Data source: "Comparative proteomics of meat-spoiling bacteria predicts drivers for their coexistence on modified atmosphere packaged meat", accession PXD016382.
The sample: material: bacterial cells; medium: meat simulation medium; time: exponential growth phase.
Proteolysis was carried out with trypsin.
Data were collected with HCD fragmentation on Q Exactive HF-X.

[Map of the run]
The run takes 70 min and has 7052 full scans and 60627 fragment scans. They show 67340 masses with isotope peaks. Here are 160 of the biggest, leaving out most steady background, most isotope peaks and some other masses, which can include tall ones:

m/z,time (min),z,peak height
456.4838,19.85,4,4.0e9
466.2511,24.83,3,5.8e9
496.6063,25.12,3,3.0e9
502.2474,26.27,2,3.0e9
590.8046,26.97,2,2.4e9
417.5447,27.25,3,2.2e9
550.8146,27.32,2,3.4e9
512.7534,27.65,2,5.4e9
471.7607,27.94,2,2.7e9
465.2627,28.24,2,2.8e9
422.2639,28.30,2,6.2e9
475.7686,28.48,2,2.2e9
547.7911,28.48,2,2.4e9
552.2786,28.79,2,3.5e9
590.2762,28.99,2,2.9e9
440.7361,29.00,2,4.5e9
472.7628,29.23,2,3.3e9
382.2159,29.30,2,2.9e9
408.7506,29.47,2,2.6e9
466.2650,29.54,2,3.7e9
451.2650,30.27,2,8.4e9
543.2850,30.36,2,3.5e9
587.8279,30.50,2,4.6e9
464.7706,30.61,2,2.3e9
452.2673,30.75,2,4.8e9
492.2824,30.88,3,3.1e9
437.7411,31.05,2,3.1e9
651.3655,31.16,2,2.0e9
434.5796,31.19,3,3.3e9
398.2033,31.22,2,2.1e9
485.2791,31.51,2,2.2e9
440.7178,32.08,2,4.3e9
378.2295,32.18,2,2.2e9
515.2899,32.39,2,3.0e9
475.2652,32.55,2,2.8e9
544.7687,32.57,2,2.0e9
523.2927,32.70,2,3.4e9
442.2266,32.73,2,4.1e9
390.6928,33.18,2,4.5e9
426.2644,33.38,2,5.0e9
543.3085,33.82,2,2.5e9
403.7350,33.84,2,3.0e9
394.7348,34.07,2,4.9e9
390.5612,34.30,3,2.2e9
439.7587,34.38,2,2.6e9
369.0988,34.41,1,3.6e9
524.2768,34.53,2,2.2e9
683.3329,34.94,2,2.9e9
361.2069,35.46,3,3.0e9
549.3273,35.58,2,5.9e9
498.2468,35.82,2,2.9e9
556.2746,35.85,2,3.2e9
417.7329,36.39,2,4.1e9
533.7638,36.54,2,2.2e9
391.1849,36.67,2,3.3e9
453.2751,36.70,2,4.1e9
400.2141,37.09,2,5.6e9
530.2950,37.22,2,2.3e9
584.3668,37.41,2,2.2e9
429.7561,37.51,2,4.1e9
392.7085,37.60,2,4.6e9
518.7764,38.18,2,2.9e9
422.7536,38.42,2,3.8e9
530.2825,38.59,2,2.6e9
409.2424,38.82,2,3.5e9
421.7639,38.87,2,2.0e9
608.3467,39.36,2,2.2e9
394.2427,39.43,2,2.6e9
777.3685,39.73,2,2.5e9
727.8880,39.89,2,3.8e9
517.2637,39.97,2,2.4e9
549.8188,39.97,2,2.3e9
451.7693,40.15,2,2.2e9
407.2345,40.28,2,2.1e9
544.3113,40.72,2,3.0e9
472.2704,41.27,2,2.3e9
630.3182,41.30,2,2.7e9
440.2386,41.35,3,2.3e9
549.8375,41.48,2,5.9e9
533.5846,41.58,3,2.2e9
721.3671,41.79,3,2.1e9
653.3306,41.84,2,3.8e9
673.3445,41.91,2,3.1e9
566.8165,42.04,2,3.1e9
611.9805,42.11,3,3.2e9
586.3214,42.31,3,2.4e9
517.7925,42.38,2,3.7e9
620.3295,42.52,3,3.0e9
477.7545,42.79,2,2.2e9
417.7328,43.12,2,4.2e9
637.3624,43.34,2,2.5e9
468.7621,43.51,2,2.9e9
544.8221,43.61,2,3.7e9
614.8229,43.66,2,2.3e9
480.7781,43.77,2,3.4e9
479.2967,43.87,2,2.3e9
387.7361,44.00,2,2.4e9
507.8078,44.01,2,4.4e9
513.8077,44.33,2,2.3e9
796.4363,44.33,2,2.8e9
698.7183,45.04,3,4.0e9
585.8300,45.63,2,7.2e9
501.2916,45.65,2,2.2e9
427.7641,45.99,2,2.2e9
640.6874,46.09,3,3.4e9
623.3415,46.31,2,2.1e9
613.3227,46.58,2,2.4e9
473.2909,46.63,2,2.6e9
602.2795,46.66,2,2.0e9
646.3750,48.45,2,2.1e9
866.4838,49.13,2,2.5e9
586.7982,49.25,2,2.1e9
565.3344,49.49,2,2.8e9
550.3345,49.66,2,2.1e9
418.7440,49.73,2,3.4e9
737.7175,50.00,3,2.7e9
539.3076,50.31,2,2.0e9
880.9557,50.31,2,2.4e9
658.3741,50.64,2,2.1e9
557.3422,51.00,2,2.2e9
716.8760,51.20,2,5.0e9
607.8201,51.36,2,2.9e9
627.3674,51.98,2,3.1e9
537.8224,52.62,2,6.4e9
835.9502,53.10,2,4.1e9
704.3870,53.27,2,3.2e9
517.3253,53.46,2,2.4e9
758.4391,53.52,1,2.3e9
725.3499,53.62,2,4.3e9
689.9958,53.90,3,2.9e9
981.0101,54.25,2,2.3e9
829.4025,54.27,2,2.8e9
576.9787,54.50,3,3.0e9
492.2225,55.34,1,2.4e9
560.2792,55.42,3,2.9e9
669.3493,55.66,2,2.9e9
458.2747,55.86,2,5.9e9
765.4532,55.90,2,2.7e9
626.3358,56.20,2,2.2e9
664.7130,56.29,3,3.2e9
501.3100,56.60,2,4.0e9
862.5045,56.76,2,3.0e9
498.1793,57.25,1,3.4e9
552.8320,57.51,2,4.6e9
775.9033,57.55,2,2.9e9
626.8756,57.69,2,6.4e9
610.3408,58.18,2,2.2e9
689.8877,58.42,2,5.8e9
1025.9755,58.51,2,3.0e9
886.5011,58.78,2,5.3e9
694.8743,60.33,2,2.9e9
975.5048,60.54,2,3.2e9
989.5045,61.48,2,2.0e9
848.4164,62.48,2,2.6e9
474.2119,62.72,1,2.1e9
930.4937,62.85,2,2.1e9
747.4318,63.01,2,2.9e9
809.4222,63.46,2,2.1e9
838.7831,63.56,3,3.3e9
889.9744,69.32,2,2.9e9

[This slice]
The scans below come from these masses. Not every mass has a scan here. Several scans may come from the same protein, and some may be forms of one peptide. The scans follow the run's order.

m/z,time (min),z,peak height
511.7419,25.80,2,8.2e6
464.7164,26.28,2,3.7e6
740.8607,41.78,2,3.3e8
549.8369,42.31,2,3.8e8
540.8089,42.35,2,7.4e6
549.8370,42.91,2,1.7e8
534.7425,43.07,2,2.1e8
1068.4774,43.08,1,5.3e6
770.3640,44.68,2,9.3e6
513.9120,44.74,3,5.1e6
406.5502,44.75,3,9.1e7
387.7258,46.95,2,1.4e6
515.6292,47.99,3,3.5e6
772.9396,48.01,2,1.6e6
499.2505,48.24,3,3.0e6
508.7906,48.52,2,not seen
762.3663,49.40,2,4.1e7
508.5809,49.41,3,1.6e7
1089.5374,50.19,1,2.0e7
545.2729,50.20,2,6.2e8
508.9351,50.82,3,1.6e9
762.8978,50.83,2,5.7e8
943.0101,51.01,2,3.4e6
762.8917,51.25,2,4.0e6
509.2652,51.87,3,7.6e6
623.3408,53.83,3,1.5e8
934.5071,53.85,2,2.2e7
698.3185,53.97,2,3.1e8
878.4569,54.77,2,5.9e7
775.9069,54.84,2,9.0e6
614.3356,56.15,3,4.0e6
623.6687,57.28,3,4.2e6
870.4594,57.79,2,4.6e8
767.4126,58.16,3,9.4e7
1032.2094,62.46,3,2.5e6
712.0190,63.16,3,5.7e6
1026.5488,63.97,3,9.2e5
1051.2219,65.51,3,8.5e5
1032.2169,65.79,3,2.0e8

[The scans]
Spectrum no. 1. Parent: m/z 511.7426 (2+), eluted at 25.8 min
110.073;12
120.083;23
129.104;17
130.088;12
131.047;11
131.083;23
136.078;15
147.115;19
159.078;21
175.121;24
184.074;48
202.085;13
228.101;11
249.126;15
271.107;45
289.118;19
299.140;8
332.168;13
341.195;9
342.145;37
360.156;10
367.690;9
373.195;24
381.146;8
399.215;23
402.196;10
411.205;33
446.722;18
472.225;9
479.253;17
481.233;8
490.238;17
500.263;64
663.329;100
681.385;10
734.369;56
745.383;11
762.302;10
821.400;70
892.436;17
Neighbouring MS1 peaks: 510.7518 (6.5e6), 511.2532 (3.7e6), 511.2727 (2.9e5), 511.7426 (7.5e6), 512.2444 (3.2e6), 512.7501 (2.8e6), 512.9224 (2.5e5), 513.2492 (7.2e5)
Peptide: (carb)-SASAYTSHR (prob. 0.90)
Protein: Large ribosomal subunit protein bL35 (rpmI, A0AB35FYE1)
Peak annotations: y1 (175.121) | y3 (399.215) | y4 (500.263) | y5 (663.329) | y5^2 (332.168) | y6 (734.369) | y6^2 (367.690) | y7 (821.400) | y7^2 (411.205) | y8 (892.436) | y8^2 (446.722) | b1 (131.047) | b2 (202.085) | b3 (289.118) | b4 (360.156) | y7-H2O^2 (402.196) | b2-H2O (184.074) | b3-H2O (271.107) | b4-H2O (342.145) | internal-AS-CO (131.083) | internal-AS (159.078) | Imm-H (110.073) | Imm-Y (136.078)

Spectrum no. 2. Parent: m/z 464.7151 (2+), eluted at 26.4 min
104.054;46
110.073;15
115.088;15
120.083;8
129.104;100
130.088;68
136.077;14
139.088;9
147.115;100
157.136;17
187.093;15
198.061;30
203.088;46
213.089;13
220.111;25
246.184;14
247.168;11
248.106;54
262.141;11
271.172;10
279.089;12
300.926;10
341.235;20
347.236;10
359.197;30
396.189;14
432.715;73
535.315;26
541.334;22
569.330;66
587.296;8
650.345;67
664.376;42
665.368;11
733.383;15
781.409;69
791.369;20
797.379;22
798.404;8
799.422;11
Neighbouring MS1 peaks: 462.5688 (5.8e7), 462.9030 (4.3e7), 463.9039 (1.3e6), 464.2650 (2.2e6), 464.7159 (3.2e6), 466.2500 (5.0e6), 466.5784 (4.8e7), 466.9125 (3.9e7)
Peptide: MM(ox)DSTTVK (prob. 0.90) or M(ox)MDSTTVK (prob. 0.10)
The site of the modification is ambiguous.
Protein: Large ribosomal subunit protein bL35 (rpmI, A0AB35FYE1)
Peak annotations (top candidate): y1 (147.115) | y2 (246.184) | y3 (347.236) | y5 (535.315) | y6 (650.345) | y7 (797.379) | b2 (279.089) | y1-H2O (129.104) | y1-NH3 (130.088) | y7-CH4SO (733.383) | parent-CH4SO^2 (432.715) | Imm-M (104.054)
Probable co-eluting peptide: ALRPMPDK/2 at m/z 464.26, with y2 (262.141) | b3 (341.235) | y3 (359.197) | b5 (569.330) | y5 (587.296) | b7 (781.409)

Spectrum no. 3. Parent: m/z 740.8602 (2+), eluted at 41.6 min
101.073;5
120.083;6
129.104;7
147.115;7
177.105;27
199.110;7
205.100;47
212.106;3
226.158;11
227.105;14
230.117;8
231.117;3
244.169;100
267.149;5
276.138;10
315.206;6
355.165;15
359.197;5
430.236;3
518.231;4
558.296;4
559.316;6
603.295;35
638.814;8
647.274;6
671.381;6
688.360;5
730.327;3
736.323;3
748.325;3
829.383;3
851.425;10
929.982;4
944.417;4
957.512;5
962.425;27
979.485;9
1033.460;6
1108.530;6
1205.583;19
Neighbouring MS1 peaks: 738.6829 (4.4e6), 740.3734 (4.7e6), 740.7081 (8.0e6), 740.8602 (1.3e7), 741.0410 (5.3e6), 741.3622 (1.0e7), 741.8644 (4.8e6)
Peptide: GFAPEQYETVDPK (prob. 0.99)
Protein: Sucrose phosphorylase (C122C_0456, A0ABM9V2F9)
Peak annotations: y1 (147.115) | y2 (244.169) | y3 (359.197) | y5 (559.316) | y6 (688.360) | y7 (851.425) | y8 (979.485) | y9 (1108.530) | y10 (1205.583) | y10^2 (603.295) | y11^2 (638.814) | b2 (205.100) | b3 (276.138) | y1-H2O (129.104) | y2-H2O (226.158) | a2 (177.105) | internal-PE-CO (199.110) | internal-PE (227.105) | internal-PEQ (355.165) | internal-PEQY (518.231) | internal-PEQYE (647.274) | internal-PEQYET (748.325) | Imm-Q (101.073) | Imm-F (120.083)

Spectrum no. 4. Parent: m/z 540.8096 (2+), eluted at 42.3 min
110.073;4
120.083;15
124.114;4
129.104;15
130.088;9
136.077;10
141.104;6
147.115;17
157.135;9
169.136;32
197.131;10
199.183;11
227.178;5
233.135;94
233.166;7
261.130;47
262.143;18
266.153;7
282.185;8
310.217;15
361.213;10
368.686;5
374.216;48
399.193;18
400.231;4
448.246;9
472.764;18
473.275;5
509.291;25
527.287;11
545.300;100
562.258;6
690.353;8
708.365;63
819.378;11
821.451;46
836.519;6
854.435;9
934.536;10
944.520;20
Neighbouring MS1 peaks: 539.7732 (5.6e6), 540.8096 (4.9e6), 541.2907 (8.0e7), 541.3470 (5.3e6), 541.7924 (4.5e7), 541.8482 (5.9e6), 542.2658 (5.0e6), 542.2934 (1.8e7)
Peptide: none found

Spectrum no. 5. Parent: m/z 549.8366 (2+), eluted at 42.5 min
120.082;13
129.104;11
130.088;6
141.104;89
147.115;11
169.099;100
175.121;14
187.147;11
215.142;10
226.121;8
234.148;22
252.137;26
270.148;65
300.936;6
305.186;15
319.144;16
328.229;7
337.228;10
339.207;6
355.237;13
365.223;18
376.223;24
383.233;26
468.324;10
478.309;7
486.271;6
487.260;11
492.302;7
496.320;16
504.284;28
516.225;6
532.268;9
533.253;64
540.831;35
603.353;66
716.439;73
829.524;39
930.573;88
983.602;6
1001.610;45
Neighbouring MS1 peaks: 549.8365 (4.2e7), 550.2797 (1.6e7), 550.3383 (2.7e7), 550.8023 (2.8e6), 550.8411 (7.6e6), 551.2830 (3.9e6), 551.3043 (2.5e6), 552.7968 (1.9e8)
Peptide: PATLLVQAASK (prob. 0.90)
Protein: Phosphocarrier protein HPr (KII88_08930, A0AB35G1X1)
Peak annotations: y1 (147.115) | y2 (234.148) | y3 (305.186) | y4 (376.223) | y5 (504.284) | y6 (603.353) | y7 (716.439) | y8 (829.524) | y9 (930.573) | y10 (1001.610) | b2 (169.099) | b3 (270.148) | b4 (383.233) | b5 (496.320) | y1-H2O (129.104) | y1-NH3 (130.088) | y5-H2O (486.271) | y5-NH3 (487.260) | y10-H2O (983.602) | y10-H2O^2 (492.302) | b3-H2O (252.137) | b4-H2O (365.223) | b5-H2O (478.309) | a2 (141.104) | a4 (355.237) | a5 (468.324) | parent-H2O^2 (540.831) | internal-TL-CO (187.147) | internal-TL (215.142) | internal-TLL (328.229)

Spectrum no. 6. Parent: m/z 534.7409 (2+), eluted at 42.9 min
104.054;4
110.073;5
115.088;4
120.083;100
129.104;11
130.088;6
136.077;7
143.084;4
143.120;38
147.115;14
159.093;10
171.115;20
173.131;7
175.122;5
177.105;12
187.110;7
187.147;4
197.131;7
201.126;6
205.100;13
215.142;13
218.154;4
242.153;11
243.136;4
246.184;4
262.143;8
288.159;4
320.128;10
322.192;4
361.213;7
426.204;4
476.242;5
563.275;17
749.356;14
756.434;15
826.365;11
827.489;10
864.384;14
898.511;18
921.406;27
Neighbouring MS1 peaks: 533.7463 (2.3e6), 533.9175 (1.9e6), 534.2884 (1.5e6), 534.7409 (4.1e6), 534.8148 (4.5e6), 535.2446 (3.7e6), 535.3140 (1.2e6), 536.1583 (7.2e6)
Peptide: FGDWSDVDK (prob. 0.99)
Protein: Sucrose phosphorylase (C122C_0456, A0ABM9V2F9)
Peak annotations: y1 (147.115) | y2 (262.143) | y3 (361.213) | y4 (476.242) | y5 (563.275) | y6 (749.356) | y7 (864.384) | y8 (921.406) | b2 (205.100) | b3 (320.128) | y1-H2O (129.104) | y1-NH3 (130.088) | a2 (177.105) | Imm-F (120.083) | Imm-W (159.093)

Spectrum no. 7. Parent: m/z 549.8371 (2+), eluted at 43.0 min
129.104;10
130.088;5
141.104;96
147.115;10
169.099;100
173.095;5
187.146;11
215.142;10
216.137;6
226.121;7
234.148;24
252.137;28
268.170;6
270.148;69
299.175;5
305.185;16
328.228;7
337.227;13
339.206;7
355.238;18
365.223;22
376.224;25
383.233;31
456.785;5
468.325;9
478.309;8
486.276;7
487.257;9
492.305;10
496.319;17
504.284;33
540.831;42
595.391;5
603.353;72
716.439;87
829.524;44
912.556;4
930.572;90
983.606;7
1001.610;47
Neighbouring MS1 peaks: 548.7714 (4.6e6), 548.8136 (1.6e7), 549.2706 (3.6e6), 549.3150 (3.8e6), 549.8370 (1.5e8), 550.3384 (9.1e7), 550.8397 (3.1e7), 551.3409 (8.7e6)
The same precursor as scan 5 and at about the same time. The peaks in common include scan 5's y3, y4, y5, y6, y7, y8, y9 and y10.
Peptide: PATLLVQAASK (prob. 0.90)
Protein: Phosphocarrier protein HPr (KII88_08930, A0AB35G1X1)
Peak annotations: y1 (147.115) | y2 (234.148) | y3 (305.185) | y4 (376.224) | y5 (504.284) | y6 (603.353) | y7 (716.439) | y8 (829.524) | y9 (930.572) | y10 (1001.610) | b2 (169.099) | b3 (270.148) | b4 (383.233) | b5 (496.319) | b6 (595.391) | y1-H2O (129.104) | y1-NH3 (130.088) | y2-H2O (216.137) | y5-H2O (486.276) | y5-NH3 (487.257) | y9-H2O (912.556) | y9-H2O^2 (456.785) | y10-H2O (983.606) | y10-H2O^2 (492.305) | b3-H2O (252.137) | b4-H2O (365.223) | b5-H2O (478.309) | a2 (141.104) | a4 (355.238) | a5 (468.325) | parent-H2O^2 (540.831) | internal-AT (173.095) | internal-TL-CO (187.146) | internal-TL (215.142) | internal-VQA (299.175) | internal-TLL (328.228)

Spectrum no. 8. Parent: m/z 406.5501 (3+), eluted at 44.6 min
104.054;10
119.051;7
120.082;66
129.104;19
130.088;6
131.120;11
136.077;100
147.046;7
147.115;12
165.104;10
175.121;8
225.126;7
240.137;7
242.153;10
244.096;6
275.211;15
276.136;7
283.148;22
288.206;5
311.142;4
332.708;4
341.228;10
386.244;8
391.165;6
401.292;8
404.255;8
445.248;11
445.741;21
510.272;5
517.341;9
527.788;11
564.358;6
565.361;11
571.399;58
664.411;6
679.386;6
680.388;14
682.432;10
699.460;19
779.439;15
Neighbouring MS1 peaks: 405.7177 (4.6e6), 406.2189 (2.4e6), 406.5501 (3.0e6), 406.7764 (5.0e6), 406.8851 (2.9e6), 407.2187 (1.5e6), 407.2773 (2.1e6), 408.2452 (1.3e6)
Peptide: YFQDFLEKK (prob. 0.99)
Protein: Sucrose phosphorylase (C122C_0456, A0ABM9V2F9)
Peak annotations: y1 (147.115) | y2 (275.211) | y3 (404.255) | y4 (517.341) | y5 (664.411) | y5^2 (332.708) | y6 (779.439) | y8^2 (527.788) | b2 (311.142) | y1-H2O (129.104) | y1-NH3 (130.088) | y3-H2O (386.244) | y7-H2O^2 (445.248) | y7-NH3^2 (445.741) | a2 (283.148) | internal-QD (244.096) | internal-FQ (276.136) | internal-FQD (391.165) | Imm-F (120.082) | Imm-Y (136.077)

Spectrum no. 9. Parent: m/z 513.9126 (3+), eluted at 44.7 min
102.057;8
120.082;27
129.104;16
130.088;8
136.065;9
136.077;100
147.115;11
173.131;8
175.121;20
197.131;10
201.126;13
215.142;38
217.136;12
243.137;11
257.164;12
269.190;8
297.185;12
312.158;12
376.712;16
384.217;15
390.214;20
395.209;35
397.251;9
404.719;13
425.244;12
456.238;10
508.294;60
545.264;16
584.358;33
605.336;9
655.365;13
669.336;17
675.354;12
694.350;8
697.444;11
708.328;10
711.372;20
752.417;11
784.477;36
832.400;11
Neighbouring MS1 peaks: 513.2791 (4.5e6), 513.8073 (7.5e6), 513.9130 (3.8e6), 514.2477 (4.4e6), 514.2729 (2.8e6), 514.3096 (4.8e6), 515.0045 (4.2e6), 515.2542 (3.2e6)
Peptide: KEASEYYDM(ox)FLK (prob. 0.90)
Protein: Sucrose phosphorylase (C122C_0456, A0ABM9V2F9)
Peak annotations: y1 (147.115) | y5 (669.336) | y6 (832.400) | b5 (545.264) | b6 (708.328) | y1-H2O (129.104) | y1-NH3 (130.088) | y5-CH4SO (605.336) | b3-NH3 (312.158) | Imm-E (102.057) | Imm-F (120.082) | Imm-Y (136.077)

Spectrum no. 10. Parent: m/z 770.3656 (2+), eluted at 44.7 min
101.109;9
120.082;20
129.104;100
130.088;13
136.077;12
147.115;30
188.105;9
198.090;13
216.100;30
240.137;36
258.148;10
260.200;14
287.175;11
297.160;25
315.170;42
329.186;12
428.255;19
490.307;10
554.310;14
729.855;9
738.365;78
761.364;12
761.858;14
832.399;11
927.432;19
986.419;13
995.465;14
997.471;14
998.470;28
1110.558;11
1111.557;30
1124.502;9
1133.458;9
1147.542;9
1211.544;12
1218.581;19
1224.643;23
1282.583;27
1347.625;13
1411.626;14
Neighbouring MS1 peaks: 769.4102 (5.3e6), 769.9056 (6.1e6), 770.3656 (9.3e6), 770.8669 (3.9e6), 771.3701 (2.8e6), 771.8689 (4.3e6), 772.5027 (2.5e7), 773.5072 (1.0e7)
Peptide: KEASEYYDM(ox)FLK (prob. 0.99)
Protein: Sucrose phosphorylase (C122C_0456, A0ABM9V2F9)
Peak annotations: y1 (147.115) | y2 (260.200) | y4 (554.310) | y6 (832.399) | y7 (995.465) | y8 (1124.502) | y9 (1211.544) | y10 (1282.583) | y11 (1411.626) | b2 (258.148) | b3 (329.186) | b8 (986.419) | b9 (1133.458) | y1-H2O (129.104) | y1-NH3 (130.088) | y4-CH4SO (490.307) | y9-CH4SO (1147.542) | y10-CH4SO (1218.581) | y11-CH4SO (1347.625) | b2-H2O (240.137) | a1 (101.109) | parent-CH4SO^2 (738.365) | parent-H2O^2 (761.364) | parent-NH3^2 (761.858) | Imm-F (120.082) | Imm-Y (136.077)
Probable co-eluting peptide: NTVIIATSNAGFSDK/2 at m/z 769.41, with b2 (216.100) | b3 (315.170) | b4 (428.255) | y10 (997.471) | y11 (1110.558)

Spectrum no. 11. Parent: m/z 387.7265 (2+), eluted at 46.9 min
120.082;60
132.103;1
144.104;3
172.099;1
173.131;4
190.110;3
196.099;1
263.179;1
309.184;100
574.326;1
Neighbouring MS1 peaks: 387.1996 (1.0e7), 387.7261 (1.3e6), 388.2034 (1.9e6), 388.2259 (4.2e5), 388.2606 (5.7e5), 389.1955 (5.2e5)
Peptide: SLADLQK (prob. 0.50)
Protein: Large ribosomal subunit protein uL29 (rpmC, A0AB35FZN4), if the peptide is right
Peak annotations: y5 (574.326) | a2 (173.131)

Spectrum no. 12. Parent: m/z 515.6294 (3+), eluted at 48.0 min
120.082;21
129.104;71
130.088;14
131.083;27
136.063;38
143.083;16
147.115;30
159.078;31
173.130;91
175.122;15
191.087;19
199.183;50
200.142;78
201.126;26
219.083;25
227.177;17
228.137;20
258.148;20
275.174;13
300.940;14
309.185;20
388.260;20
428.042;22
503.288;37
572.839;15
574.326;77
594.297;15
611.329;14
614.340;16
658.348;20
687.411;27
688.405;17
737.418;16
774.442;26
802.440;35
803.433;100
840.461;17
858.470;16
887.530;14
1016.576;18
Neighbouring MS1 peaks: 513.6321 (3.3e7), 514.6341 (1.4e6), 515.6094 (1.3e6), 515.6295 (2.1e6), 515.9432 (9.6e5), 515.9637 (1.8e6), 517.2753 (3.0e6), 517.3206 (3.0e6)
Peptide: ASELKELSLADLQK (prob. 0.99)
Protein: Large ribosomal subunit protein uL29 (rpmC, A0AB35FZN4)
Peak annotations: y1 (147.115) | y2 (275.174) | y3 (388.260) | y4 (503.288) | y5 (574.326) | y6 (687.411) | y7 (774.442) | y8 (887.530) | y9 (1016.576) | y10^2 (572.839) | y13^2 (737.418) | b2 (159.078) | b6 (658.348) | b8 (858.470) | y1-H2O (129.104) | y1-NH3 (130.088) | y2-NH3 (258.148) | b8-H2O (840.461) | a2 (131.083)

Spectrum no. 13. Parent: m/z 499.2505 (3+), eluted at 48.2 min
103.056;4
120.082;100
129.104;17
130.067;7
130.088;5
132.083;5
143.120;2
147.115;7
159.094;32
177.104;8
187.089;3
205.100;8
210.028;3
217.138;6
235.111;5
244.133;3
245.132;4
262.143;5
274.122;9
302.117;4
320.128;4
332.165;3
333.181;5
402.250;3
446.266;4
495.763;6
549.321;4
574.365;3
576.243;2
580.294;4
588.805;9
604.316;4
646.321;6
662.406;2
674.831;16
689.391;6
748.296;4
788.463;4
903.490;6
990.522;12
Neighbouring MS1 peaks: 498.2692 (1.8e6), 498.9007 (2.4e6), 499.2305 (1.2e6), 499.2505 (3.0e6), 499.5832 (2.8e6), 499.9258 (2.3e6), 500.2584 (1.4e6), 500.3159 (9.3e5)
Relative to scan 6, the neutral mass is about 427.26 Da heavier. Shared peaks include that scan's b2, b3, y1 and y2. Moved by the same mass: that scan's y3 to 788.463 (y7 here), y4 to 903.490 (y8 here), y5 to 990.522 (y9 here).
Peptide: FGDWSDVDKLADK (prob. 0.90)
Protein: Sucrose phosphorylase (C122C_0456, A0ABM9V2F9)
Peak annotations: y1 (147.115) | y2 (262.143) | y3 (333.181) | y4 (446.266) | y5 (574.365) | y6 (689.391) | y7 (788.463) | y8 (903.490) | y9 (990.522) | y9^2 (495.763) | y10^2 (588.805) | y11^2 (646.321) | y12^2 (674.831) | b2 (205.100) | b3 (320.128) | y1-H2O (129.104) | y1-NH3 (130.088) | y2-H2O (244.133) | y10-NH3^2 (580.294) | b2-H2O (187.089) | b3-H2O (302.117) | a2 (177.104) | internal-WS (274.122) | Imm-F (120.082) | Imm-W (159.094)

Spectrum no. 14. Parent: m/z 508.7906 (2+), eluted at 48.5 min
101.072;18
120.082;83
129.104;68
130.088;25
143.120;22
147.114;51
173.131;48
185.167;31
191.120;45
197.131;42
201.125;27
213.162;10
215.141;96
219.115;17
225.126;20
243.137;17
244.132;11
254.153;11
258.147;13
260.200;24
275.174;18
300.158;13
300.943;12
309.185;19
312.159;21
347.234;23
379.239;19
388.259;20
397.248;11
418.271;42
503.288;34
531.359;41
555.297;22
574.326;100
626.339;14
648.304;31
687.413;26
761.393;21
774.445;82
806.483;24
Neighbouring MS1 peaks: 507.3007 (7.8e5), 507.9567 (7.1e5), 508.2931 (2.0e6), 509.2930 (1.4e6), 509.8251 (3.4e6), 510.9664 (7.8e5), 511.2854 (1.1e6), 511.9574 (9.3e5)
Compared with scan 12, this peptide measures about 528.30 Da lighter. The peaks in common include scan 12's y1, y2, y3, y4, y5, y6 and y7.
Peptide: ELSLADLQK (prob. 0.99)
Protein: Large ribosomal subunit protein uL29 (rpmC, A0AB35FZN4)
Peak annotations: y1 (147.114) | y2 (275.174) | y3 (388.259) | y4 (503.288) | y5 (574.326) | y6 (687.413) | y7 (774.445) | b2 (243.137) | y1-H2O (129.104) | y1-NH3 (130.088) | y2-NH3 (258.147) | b2-H2O (225.126) | b3-H2O (312.159) | a2 (215.141) | internal-LS-CO (173.131) | internal-LS (201.125) | internal-LAD (300.158) | Imm-Q (101.072)

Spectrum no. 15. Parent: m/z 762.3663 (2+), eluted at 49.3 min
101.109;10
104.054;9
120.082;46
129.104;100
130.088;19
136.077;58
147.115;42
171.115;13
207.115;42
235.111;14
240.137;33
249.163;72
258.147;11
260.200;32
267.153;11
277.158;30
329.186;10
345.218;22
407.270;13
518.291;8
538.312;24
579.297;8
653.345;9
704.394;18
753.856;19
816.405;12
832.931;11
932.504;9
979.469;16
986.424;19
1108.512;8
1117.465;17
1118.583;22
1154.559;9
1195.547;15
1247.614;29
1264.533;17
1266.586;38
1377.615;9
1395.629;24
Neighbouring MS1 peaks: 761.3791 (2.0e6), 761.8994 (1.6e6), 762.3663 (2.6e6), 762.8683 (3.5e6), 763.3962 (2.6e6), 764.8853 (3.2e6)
Relative to scan 9, the neutral mass is about 16.00 Da lighter. Recurring here: that scan's y1. Moved by the same mass: that scan's y5 to 653.345, y6 to 816.405.
Peptide: KEASEYYDMFLK (prob. 0.99)
Protein: Sucrose phosphorylase (C122C_0456, A0ABM9V2F9)
Peak annotations: y1 (147.115) | y2 (260.200) | y3 (407.270) | y4 (538.312) | y5 (653.345) | y6 (816.405) | y7 (979.469) | y8 (1108.512) | y9 (1195.547) | y10 (1266.586) | y11 (1395.629) | b2 (258.147) | b3 (329.186) | b8 (986.424) | b9 (1117.465) | b10 (1264.533) | b11 (1377.615) | y1-H2O (129.104) | y1-NH3 (130.088) | b2-H2O (240.137) | a1 (101.109) | parent-NH3^2 (753.856) | Imm-M (104.054) | Imm-F (120.082) | Imm-Y (136.077)

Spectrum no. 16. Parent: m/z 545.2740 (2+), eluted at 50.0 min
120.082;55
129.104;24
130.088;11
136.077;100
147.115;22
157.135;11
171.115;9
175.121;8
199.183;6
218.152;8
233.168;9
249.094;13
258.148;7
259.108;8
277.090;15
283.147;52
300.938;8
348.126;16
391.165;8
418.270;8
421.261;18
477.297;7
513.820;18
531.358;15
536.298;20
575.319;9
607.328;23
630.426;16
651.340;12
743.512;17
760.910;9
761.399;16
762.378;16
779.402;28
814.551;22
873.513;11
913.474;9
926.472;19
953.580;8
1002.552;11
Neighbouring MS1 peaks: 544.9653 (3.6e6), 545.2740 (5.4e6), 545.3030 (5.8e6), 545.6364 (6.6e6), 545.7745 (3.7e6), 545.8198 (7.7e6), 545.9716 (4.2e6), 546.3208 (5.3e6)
Peptide: YFQDFLEK (prob. 0.99)
Protein: Sucrose phosphorylase (C122C_0456, A0ABM9V2F9)
Peak annotations: y1 (147.115) | y5 (651.340) | y6 (779.402) | y7 (926.472) | y1-H2O (129.104) | y1-NH3 (130.088) | y2-H2O (258.148) | y6-H2O (761.399) | y6-NH3 (762.378) | a2 (283.147) | internal-FQD (391.165) | Imm-F (120.082) | Imm-Y (136.077)
Probable co-eluting peptide: M(ox)EALVLTGIK/2 at m/z 545.82, with b2 (277.090) | b3 (348.126) | y4 (418.270) | y5 (531.358) | y6 (630.426) | y7 (743.512) | y8 (814.551)

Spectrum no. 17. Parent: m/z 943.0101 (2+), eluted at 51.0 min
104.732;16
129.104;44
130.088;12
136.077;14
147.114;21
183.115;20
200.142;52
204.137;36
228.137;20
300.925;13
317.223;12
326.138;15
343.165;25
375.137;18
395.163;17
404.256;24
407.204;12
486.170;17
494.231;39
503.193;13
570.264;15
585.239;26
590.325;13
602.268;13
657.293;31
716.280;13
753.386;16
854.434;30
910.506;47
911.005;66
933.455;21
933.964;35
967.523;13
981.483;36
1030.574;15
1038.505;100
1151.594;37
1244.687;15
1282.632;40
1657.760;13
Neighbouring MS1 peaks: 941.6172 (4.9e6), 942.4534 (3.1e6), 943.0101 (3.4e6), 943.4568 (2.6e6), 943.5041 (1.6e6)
Peptide: KLTNEAM(ox)LITYADSLGK as its M+1 isotope (prob. 0.99)
Protein: Sucrose phosphorylase (C122C_0456, A0ABM9V2F9)
Peak annotations: y1 (147.114) | y2 (204.137) | y3 (317.223) | y4 (404.256) | y6 (590.325) | y7 (753.386) | y8 (854.434) | y9 (967.523) | b9 (1030.574) | y1-H2O (129.104) | y1-NH3 (130.088) | parent-CH4SO^2 (910.506) | Imm-Y (136.077) | parent-CH4SO^2 isotope (911.005)

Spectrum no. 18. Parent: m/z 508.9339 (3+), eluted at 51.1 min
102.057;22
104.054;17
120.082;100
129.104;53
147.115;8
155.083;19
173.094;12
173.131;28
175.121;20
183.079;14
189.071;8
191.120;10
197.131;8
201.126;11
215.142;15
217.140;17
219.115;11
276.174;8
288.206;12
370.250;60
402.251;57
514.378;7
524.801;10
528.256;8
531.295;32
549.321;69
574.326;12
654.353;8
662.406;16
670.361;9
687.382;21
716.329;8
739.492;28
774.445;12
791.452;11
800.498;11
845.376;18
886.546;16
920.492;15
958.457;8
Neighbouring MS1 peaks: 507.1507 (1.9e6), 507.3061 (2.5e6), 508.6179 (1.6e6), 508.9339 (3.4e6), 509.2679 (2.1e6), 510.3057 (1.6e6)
Peptide: EAEFKEELFNLR (prob. 0.99)
Protein: Large ribosomal subunit protein uL29 (rpmC, A0AB35FZN4)
Peak annotations: y1 (175.121) | y2 (288.206) | y3 (402.251) | y4 (549.321) | y5 (662.406) | y6 (791.452) | y7 (920.492) | y8^2 (524.801) | b2-H2O (183.079) | b6-H2O (716.329) | b7-H2O (845.376) | b8-H2O (958.457) | a1 (102.057) | a2 (173.094) | internal-FK (276.174) | Imm-F (120.082)

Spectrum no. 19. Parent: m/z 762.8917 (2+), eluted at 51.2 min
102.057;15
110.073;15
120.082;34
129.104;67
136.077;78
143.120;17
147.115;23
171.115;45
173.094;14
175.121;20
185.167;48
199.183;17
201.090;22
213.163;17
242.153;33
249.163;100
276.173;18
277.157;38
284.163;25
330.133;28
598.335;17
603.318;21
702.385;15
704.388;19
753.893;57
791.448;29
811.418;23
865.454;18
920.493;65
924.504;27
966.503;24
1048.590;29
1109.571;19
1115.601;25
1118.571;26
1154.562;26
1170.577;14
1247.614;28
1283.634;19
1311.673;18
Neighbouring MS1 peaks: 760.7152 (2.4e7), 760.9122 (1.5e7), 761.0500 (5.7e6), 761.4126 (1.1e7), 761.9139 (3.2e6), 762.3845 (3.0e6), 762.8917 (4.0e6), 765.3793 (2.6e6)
The same neutral mass as scan 18, at another charge and at about the same time. The peaks in common include that scan's y1, y6 and y7.
Peptide: EAEFKEELFNLR (prob. 0.90)
Protein: Large ribosomal subunit protein uL29 (rpmC, A0AB35FZN4)
Peak annotations: y1 (175.121) | y6 (791.448) | y7 (920.493) | y8 (1048.590) | y9^2 (598.335) | b2 (201.090) | b3 (330.133) | a1 (102.057) | a2 (173.094) | parent-H2O^2 (753.893) | Imm-F (120.082)

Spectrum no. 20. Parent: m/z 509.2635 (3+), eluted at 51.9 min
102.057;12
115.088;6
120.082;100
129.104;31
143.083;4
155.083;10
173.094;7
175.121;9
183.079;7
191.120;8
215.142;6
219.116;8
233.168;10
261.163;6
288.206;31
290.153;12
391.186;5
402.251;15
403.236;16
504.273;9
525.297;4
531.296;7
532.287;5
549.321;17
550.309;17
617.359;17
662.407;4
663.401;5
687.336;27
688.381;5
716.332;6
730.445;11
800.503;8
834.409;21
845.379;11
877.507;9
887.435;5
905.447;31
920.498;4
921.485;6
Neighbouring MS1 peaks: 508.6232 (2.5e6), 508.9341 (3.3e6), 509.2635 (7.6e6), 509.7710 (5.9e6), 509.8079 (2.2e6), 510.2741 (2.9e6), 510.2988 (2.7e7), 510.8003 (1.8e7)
Peptide: EAEFKEELFNLR as its M+1 isotope (prob. 0.30)
Protein: Large ribosomal subunit protein uL29 (rpmC, A0AB35FZN4), if the peptide is right
Peak annotations: y1 (175.121) | y2 (288.206) | y3 (402.251) | y4 (549.321) | y5 (662.407) | y7 (920.498) | b2-H2O (183.079) | b6-H2O (716.332) | b7-H2O (845.379) | a1 (102.057) | a2 (173.094) | internal-LF-CO (233.168) | internal-LF (261.163) | Imm-F (120.082)

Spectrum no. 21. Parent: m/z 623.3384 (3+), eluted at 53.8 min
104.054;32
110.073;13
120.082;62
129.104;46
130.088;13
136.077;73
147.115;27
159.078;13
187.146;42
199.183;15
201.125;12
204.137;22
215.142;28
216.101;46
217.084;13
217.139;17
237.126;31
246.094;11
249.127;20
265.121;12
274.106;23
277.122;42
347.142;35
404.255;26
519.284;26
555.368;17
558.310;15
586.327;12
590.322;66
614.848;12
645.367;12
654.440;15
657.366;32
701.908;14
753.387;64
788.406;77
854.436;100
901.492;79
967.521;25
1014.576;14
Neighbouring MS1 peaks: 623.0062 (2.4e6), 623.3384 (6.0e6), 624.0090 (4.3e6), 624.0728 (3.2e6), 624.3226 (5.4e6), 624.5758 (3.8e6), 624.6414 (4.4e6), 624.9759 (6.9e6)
Peptide: KLTNEAMLITYADSLGK (prob. 0.99)
Protein: Sucrose phosphorylase (C122C_0456, A0ABM9V2F9)
Peak annotations: y1 (147.115) | y2 (204.137) | y4 (404.255) | y5 (519.284) | y6 (590.322) | y7 (753.387) | y8 (854.436) | y9 (967.521) | b5 (586.327) | b6 (657.366) | b7 (788.406) | b8 (901.492) | b9 (1014.576) | y1-H2O (129.104) | y1-NH3 (130.088) | internal-LT-CO (187.146) | internal-SL (201.125) | internal-LT (215.142) | internal-TN (216.101) | internal-TY-CO (237.126) | internal-TY (265.121) | internal-ADS (274.106) | Imm-M (104.054) | Imm-Y (136.077)

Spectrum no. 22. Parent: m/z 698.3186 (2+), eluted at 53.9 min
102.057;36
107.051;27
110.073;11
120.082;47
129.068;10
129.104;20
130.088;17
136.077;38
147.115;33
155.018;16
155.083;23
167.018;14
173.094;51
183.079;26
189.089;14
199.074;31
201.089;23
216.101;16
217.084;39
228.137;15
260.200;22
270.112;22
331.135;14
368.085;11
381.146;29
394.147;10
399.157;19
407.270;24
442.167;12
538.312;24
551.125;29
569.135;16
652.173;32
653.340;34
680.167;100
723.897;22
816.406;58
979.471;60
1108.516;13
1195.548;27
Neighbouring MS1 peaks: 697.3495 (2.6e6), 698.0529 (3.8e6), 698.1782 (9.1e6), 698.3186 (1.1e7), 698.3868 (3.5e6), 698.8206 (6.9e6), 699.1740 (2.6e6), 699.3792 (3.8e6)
Compared with scan 15, the neutral mass is about 128.10 Da lighter. Shared peaks include scan 15's y2, y3, y4, y5, y6, y7, y8 and y9. Shifted by that mass: that scan's b3 to 201.089 (b2 here).
Peptide: EASEYYDMFLK (prob. 0.99)
Protein: Sucrose phosphorylase (C122C_0456, A0ABM9V2F9)
Peak annotations: y1 (147.115) | y2 (260.200) | y3 (407.270) | y4 (538.312) | y5 (653.340) | y6 (816.406) | y7 (979.471) | y8 (1108.516) | y9 (1195.548) | b2 (201.089) | y1-H2O (129.104) | y1-NH3 (130.088) | b2-H2O (183.079) | b3-H2O (270.112) | b4-H2O (399.157) | a1 (102.057) | a2 (173.094) | internal-SE-CO (189.089) | internal-SE-H2O (199.074) | internal-SE (217.084) | internal-DMF (394.147) | internal-YYD (442.167) | Imm-F (120.082) | Imm-Y (136.077)

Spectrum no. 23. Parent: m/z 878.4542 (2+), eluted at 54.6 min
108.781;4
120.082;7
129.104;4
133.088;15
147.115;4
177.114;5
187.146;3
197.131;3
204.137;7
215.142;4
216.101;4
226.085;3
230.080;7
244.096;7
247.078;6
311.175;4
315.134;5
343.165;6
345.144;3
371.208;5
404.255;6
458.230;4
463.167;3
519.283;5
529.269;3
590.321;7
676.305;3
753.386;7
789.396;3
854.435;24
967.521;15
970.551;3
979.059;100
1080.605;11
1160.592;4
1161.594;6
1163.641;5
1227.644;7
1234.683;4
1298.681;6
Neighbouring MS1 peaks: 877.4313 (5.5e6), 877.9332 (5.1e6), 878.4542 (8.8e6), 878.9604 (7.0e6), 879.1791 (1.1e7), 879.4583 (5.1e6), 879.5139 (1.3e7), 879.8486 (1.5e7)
Relative to scan 21, the neutral mass is about 112.10 Da lighter. Shared peaks include scan 21's y1, y2, y4, y5, y6, y7, y8 and y9. Moved by the same mass: that scan's b7 to 676.305 (b6 here), b8 to 789.396 (b7 here).
Peptide: LTNEAM(ox)LITYADSLGK (prob. 0.99)
Protein: Sucrose phosphorylase (C122C_0456, A0ABM9V2F9)
Peak annotations: y1 (147.115) | y2 (204.137) | y4 (404.255) | y5 (519.283) | y6 (590.321) | y7 (753.386) | y8 (854.435) | y9 (967.521) | y10 (1080.605) | y11 (1227.644) | y12 (1298.681) | b2 (215.142) | b4 (458.230) | b5 (529.269) | b6 (676.305) | b7 (789.396) | y1-H2O (129.104) | y11-CH4SO (1163.641) | y12-CH4SO (1234.683) | b2-H2O (197.131) | b3-H2O (311.175) | a2 (187.146) | internal-NEA (315.134) | internal-TNE (345.144)

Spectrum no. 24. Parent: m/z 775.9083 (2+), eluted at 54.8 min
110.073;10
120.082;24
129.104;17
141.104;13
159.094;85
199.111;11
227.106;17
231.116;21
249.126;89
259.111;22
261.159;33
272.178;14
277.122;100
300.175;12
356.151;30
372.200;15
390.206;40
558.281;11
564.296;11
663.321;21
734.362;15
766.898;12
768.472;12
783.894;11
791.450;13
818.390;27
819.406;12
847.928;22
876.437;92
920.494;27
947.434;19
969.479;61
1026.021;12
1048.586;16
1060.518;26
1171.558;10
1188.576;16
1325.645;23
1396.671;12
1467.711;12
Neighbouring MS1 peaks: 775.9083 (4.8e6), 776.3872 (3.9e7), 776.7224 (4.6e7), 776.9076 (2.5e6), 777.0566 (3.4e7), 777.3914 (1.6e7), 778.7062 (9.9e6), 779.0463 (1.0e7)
Peptide: (+26)-EAEFKEELFNLR (prob. 0.30)
Protein: Large ribosomal subunit protein uL29 (rpmC, A0AB35FZN4), if the peptide is right
Peak annotations: y6 (791.450) | y7 (920.494) | y8 (1048.586) | b2 (227.106) | b3 (356.151) | a2 (199.111) | parent-H2O^2 (766.898) | Imm-F (120.082)

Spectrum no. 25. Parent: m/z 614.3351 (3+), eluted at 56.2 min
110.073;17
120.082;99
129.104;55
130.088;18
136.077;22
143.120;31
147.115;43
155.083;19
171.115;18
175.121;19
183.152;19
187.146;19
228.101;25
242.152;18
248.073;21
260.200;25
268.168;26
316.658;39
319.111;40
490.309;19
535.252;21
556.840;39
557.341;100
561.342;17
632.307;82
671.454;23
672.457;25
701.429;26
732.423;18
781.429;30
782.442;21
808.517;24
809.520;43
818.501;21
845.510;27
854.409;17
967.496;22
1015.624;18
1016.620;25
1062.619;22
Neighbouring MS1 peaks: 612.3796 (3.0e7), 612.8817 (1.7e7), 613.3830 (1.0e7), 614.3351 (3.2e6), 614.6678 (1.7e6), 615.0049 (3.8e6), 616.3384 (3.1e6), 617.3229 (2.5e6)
Peptide: GVVGGVHVLPFFPSTGDR (prob. 0.75)
Protein: Sucrose phosphorylase (C122C_0456, A0ABM9V2F9), if the peptide is right
Peak annotations: y1 (175.121) | y5 (535.252) | y6 (632.307) | y6^2 (316.658) | b9 (818.501) | b11 (1062.619) | a2 (129.104) | Imm-H (110.073) | Imm-F (120.082)

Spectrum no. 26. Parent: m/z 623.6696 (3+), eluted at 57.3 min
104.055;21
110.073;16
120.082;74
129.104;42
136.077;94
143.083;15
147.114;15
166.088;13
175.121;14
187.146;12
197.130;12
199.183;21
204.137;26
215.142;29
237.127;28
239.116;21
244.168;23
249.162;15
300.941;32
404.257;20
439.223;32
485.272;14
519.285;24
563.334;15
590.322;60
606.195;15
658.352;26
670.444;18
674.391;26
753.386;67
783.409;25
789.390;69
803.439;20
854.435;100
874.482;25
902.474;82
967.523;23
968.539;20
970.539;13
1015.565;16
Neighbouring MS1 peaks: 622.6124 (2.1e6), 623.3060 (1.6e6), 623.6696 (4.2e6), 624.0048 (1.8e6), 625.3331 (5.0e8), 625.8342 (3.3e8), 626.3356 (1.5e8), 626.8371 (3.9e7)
Compared with scan 21, this peptide measures about 0.99 Da heavier. Recurring here: that scan's y1, y2, y4, y5, y6, y7, y8 and y9. Moved by the same mass: that scan's b6 to 658.352, b7 to 789.390, b8 to 902.474, b9 to 1015.565.
Peptide: KLTN(deam)EAMLITYADSLGK (prob. 0.90)
Protein: Sucrose phosphorylase (C122C_0456, A0ABM9V2F9)
Peak annotations: y1 (147.114) | y2 (204.137) | y4 (404.257) | y5 (519.285) | y6 (590.322) | y7 (753.386) | y8 (854.435) | y9 (967.523) | b6 (658.352) | b7 (789.390) | b8 (902.474) | b9 (1015.565) | y1-H2O (129.104) | a8 (874.482) | internal-LT-CO (187.146) | internal-LT-H2O (197.130) | internal-LT (215.142) | Imm-M (104.055) | Imm-Y (136.077)

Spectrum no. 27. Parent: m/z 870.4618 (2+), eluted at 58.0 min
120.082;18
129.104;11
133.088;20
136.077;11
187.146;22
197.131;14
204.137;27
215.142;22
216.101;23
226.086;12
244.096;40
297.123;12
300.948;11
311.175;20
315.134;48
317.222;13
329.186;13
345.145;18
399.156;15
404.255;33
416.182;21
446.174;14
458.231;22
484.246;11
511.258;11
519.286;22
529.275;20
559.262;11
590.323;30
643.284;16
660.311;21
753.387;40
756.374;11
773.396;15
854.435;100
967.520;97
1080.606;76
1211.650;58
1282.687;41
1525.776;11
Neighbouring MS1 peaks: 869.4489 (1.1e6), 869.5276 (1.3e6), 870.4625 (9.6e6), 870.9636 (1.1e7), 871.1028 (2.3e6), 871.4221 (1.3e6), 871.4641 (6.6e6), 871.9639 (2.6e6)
Against scan 23, this peptide measures about 15.98 Da lighter. Recurring here: scan 23's y2, y4, y5, y6, y7, y8, y9 and y10. Moved by the same mass: that scan's b6 to 660.311, b7 to 773.396, y11 to 1211.650, y12 to 1282.687.
Peptide: LTNEAMLITYADSLGK (prob. 0.99)
Protein: Sucrose phosphorylase (C122C_0456, A0ABM9V2F9)
Peak annotations: y2 (204.137) | y3 (317.222) | y4 (404.255) | y5 (519.286) | y6 (590.323) | y7 (753.387) | y8 (854.435) | y9 (967.520) | y10 (1080.606) | y11 (1211.650) | y12 (1282.687) | y14 (1525.776) | b2 (215.142) | b3 (329.186) | b4 (458.231) | b6 (660.311) | b7 (773.396) | y1-H2O (129.104) | b2-H2O (197.131) | b3-H2O (311.175) | b5-H2O (511.258) | b6-NH3 (643.284) | b7-NH3 (756.374) | a2 (187.146) | internal-TN (216.101) | internal-NE-H2O (226.086) | internal-NE (244.096) | internal-NEA-H2O (297.123) | internal-NEA (315.134) | internal-TNE (345.145) | internal-TNEA (416.182) | internal-NEAM (446.174) | Imm-Y (136.077)

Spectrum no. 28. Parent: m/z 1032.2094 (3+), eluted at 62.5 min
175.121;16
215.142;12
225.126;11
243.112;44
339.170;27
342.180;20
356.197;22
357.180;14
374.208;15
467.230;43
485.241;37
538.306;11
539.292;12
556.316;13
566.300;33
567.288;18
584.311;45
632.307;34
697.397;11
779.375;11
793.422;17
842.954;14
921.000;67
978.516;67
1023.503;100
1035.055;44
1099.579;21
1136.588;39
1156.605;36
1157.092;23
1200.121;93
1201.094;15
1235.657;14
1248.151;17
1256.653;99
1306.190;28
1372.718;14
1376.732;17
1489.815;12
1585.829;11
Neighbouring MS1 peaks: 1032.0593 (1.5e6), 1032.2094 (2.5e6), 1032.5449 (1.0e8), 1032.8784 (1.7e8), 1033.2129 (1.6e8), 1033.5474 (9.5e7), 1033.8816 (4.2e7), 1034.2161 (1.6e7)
Peptide: ELNQVLSNELNGVVGGVHVLPFFPSTGDR (prob. 0.90)
Protein: Sucrose phosphorylase (C122C_0456, A0ABM9V2F9)
Peak annotations: y1 (175.121) | y6 (632.307) | y7 (779.375) | y9 (1023.503) | y10 (1136.588) | y11 (1235.657) | y12 (1372.718) | y15 (1585.829) | y15^2 (793.422) | y16^2 (842.954) | y18^2 (921.000) | b3 (357.180) | b4 (485.241) | b5 (584.311) | b6 (697.397) | b2-H2O (225.126) | b3-H2O (339.170) | b4-H2O (467.230) | b5-H2O (566.300) | b5-NH3 (567.288) | a2 (215.142) | a5 (556.316) | internal-NQ (243.112) | internal-NQV (342.180) | internal-LNQ (356.197)

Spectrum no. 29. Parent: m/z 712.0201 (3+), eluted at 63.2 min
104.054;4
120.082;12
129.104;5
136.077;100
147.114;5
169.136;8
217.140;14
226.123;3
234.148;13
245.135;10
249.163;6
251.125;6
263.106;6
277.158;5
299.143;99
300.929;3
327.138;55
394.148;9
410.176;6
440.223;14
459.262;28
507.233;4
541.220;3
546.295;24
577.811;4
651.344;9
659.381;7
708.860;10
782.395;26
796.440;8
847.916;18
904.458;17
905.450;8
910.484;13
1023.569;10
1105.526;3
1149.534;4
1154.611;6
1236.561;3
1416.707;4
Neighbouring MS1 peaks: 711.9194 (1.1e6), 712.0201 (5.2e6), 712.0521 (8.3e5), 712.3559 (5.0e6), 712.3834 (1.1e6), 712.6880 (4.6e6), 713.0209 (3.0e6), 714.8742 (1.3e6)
Peptide: YYLMFDFMLNHISPQSK (prob. 0.99)
Protein: Sucrose phosphorylase (C122C_0456, A0ABM9V2F9)
Peak annotations: y1 (147.114) | y2 (234.148) | y4 (459.262) | y5 (546.295) | y6 (659.381) | y7 (796.440) | y8 (910.484) | y9 (1023.569) | y10 (1154.611) | y10^2 (577.811) | y11^2 (651.344) | y12 (1416.707) | y12^2 (708.860) | y13^2 (782.395) | y14^2 (847.916) | y15^2 (904.458) | b2 (327.138) | b3 (440.223) | y1-H2O (129.104) | a2 (299.143) | internal-LM-CO (217.140) | internal-PQ (226.123) | internal-LM (245.135) | internal-YL-CO (249.163) | internal-FD (263.106) | internal-YL (277.158) | internal-MFD (394.148) | internal-FDF (410.176) | internal-LMFD (507.233) | internal-MFDF (541.220) | Imm-M (104.054) | Imm-F (120.082) | Imm-Y (136.077)

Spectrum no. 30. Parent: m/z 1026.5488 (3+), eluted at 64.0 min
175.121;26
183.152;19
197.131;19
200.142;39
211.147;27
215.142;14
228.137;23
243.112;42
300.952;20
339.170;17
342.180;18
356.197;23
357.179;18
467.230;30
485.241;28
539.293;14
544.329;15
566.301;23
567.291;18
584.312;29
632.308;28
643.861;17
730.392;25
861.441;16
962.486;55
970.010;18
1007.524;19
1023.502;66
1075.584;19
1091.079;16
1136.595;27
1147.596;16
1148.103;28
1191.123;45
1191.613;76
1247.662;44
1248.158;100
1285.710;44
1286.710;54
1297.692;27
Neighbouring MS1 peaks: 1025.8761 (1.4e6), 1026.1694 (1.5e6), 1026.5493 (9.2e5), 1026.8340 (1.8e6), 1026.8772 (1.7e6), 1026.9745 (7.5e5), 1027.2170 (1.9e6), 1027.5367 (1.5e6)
Peptide: ELNQVLSNELN(-nh3)GVVGGVHVLPFFPSTGDR (prob. 0.20) or ELNQVLSN(-nh3)ELNGVVGGVHVLPFFPSTGDR (prob. 0.20)
The site of the modification is ambiguous.
Protein: Sucrose phosphorylase (C122C_0456, A0ABM9V2F9), if the peptide is right
Peak annotations (top candidate): y1 (175.121) | y6 (632.308) | y9 (1023.502) | y10 (1136.595) | y22^2 (1147.596) | y23^2 (1191.123) | y24^2 (1247.662) | b3 (357.179) | b4 (485.241) | b5 (584.312) | b3-H2O (339.170) | b4-H2O (467.230) | b5-H2O (566.301) | a2 (215.142) | internal-NQV (342.180) | internal-LNQ (356.197) | y22^2 isotope (1148.103) | y24^2 isotope (1248.158)

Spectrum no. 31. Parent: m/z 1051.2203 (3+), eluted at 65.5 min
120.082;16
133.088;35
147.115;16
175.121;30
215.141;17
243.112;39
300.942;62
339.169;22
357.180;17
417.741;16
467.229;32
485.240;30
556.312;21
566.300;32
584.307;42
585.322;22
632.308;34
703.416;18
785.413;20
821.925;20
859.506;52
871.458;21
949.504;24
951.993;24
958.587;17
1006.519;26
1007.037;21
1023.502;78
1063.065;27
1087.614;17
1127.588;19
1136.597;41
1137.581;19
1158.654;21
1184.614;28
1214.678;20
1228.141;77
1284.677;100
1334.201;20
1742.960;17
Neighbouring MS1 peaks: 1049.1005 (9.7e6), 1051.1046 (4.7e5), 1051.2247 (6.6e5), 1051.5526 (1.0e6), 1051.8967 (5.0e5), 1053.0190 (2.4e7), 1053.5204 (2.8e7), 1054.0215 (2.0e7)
Compared with scan 28, the neutral mass is about 57.03 Da heavier. The peaks in common include that scan's b3, b4, b5, y1, y6, y9 and y10. Moved by the same mass, divided by the ion's charge: scan 28's y15^2 to 821.925, y16^2 to 871.458, y18^2 to 949.504.
Peptide: ELNQVLSNELNGVVGGVH(cam)VLPFFPSTGDR (prob. 0.70)
Protein: Sucrose phosphorylase (C122C_0456, A0ABM9V2F9), if the peptide is right
Peak annotations: y1 (175.121) | y6 (632.308) | y9 (1023.502) | y10 (1136.597) | y15^2 (821.925) | y16^2 (871.458) | y18^2 (949.504) | y19^2 (1006.519) | y20^2 (1063.065) | y21^2 (1127.588) | y22^2 (1184.614) | y23^2 (1228.141) | y24^2 (1284.677) | y25^2 (1334.201) | b3 (357.180) | b4 (485.240) | b5 (584.307) | b3-H2O (339.169) | b4-H2O (467.229) | b5-H2O (566.300) | a2 (215.141) | a5 (556.312) | internal-NQ (243.112) | Imm-F (120.082)

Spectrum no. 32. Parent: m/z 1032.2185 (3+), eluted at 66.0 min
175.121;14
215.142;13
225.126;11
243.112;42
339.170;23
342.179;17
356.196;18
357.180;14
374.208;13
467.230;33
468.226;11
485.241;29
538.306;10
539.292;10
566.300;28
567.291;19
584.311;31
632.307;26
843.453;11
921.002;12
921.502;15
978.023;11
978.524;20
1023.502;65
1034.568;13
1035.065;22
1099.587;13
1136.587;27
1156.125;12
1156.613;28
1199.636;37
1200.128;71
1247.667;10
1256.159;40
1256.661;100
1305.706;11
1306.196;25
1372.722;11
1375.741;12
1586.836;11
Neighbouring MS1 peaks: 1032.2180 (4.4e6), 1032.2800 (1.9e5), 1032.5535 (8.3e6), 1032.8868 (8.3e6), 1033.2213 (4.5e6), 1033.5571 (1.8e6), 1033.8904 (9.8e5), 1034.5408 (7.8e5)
Same precursor as scan 28, but 4 min later. Recurring here: that scan's b4, b5, y1, y6, y9, y10, y12 and y18^2.
Peptide: ELNQVLSNELNGVVGGVHVLPFFPSTGDR (prob. 0.90)
Protein: Sucrose phosphorylase (C122C_0456, A0ABM9V2F9)
Peak annotations: y1 (175.121) | y6 (632.307) | y9 (1023.502) | y10 (1136.587) | y12 (1372.722) | y18^2 (921.002) | y19^2 (978.023) | y20^2 (1034.568) | y23^2 (1199.636) | y24^2 (1256.159) | y25^2 (1305.706) | b3 (357.180) | b4 (485.241) | b5 (584.311) | b2-H2O (225.126) | b3-H2O (339.170) | b4-H2O (467.230) | b5-H2O (566.300) | a2 (215.142) | internal-NQ (243.112) | internal-NQV (342.179) | internal-LNQ (356.196) | y18^2 isotope (921.502) | y19^2 isotope (978.524) | y20^2 isotope (1035.065) | y23^2 isotope (1200.128) | y24^2 isotope (1256.661)

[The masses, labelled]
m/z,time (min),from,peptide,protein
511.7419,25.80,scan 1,(carb)-SASAYTSHR,rpmI
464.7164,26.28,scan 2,MM(ox)DSTTVK (site uncertain),rpmI
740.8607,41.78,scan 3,GFAPEQYETVDPK,Sucrose phosphorylase (A0ABM9V2F9)
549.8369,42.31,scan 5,PATLLVQAASK,Phosphocarrier protein HPr (A0AB35G1X1)
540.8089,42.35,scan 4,no label,-
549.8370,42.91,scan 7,PATLLVQAASK,Phosphocarrier protein HPr (A0AB35G1X1)
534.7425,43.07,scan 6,FGDWSDVDK,Sucrose phosphorylase (A0ABM9V2F9)
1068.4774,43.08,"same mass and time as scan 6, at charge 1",FGDWSDVDK,Sucrose phosphorylase (A0ABM9V2F9)
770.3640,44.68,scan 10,KEASEYYDM(ox)FLK,Sucrose phosphorylase (A0ABM9V2F9)
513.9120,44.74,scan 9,KEASEYYDM(ox)FLK,Sucrose phosphorylase (A0ABM9V2F9)
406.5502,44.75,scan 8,YFQDFLEKK,Sucrose phosphorylase (A0ABM9V2F9)
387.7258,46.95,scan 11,SLADLQK (only a guess),"rpmC, if the peptide is right"
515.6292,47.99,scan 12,ASELKELSLADLQK,rpmC
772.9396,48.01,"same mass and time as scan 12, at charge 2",ASELKELSLADLQK,rpmC
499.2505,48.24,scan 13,FGDWSDVDKLADK,Sucrose phosphorylase (A0ABM9V2F9)
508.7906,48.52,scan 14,ELSLADLQK,rpmC
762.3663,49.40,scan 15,KEASEYYDMFLK,Sucrose phosphorylase (A0ABM9V2F9)
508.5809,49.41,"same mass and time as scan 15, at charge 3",KEASEYYDMFLK,Sucrose phosphorylase (A0ABM9V2F9)
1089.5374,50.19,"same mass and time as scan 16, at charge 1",YFQDFLEK,Sucrose phosphorylase (A0ABM9V2F9)
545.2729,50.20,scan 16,YFQDFLEK,Sucrose phosphorylase (A0ABM9V2F9)
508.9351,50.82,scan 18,EAEFKEELFNLR,rpmC
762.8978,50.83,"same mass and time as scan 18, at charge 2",EAEFKEELFNLR,rpmC
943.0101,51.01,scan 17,KLTNEAM(ox)LITYADSLGK as its M+1 isotope,Sucrose phosphorylase (A0ABM9V2F9)
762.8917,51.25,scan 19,EAEFKEELFNLR,rpmC
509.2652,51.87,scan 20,EAEFKEELFNLR as its M+1 isotope (only a guess),"rpmC, if the peptide is right"
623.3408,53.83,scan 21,KLTNEAMLITYADSLGK,Sucrose phosphorylase (A0ABM9V2F9)
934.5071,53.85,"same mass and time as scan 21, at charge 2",KLTNEAMLITYADSLGK,Sucrose phosphorylase (A0ABM9V2F9)
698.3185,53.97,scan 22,EASEYYDMFLK,Sucrose phosphorylase (A0ABM9V2F9)
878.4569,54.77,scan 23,LTNEAM(ox)LITYADSLGK,Sucrose phosphorylase (A0ABM9V2F9)
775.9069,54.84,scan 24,(+26)-EAEFKEELFNLR (only a guess),"rpmC, if the peptide is right"
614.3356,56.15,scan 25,GVVGGVHVLPFFPSTGDR (uncertain),"Sucrose phosphorylase (A0ABM9V2F9), if the peptide is right"
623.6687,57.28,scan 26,KLTN(deam)EAMLITYADSLGK,Sucrose phosphorylase (A0ABM9V2F9)
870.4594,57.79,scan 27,LTNEAMLITYADSLGK,Sucrose phosphorylase (A0ABM9V2F9)
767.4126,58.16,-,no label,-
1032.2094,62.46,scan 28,ELNQVLSNELNGVVGGVHVLPFFPSTGDR,Sucrose phosphorylase (A0ABM9V2F9)
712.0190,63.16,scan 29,YYLMFDFMLNHISPQSK,Sucrose phosphorylase (A0ABM9V2F9)
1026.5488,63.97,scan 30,ELNQVLSNELN(-nh3)GVVGGVHVLPFFPSTGDR (only a guess),"Sucrose phosphorylase (A0ABM9V2F9), if the peptide is right"
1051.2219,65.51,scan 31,ELNQVLSNELNGVVGGVH(cam)VLPFFPSTGDR (uncertain),"Sucrose phosphorylase (A0ABM9V2F9), if the peptide is right"
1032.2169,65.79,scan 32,ELNQVLSNELNGVVGGVHVLPFFPSTGDR,Sucrose phosphorylase (A0ABM9V2F9)

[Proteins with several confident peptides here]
- Scans 1 and 2: 2 peptides of Large ribosomal subunit protein bL35 (rpmI, A0AB35FYE1). These scans cover residues 24-32 and 49-56 of its 65 residues.
- Scans 3, 6, 8, 9, 10, 13, 15, 16, 17, 21, 22, 23, 26, 27, 28, 29 and 32: 11 peptides of Sucrose phosphorylase (C122C_0456, A0ABM9V2F9). These scans cover residues 3-19 and 23-114 of its 483 residues. Scans 25, 30 and 31 may belong here too.
- Scans 12, 14, 18 and 19: 3 peptides of Large ribosomal subunit protein uL29 (rpmC, A0AB35FZN4). These scans cover residues 4-17 and 19-30 of its 68 residues. Scans 11, 20 and 24 may belong here too.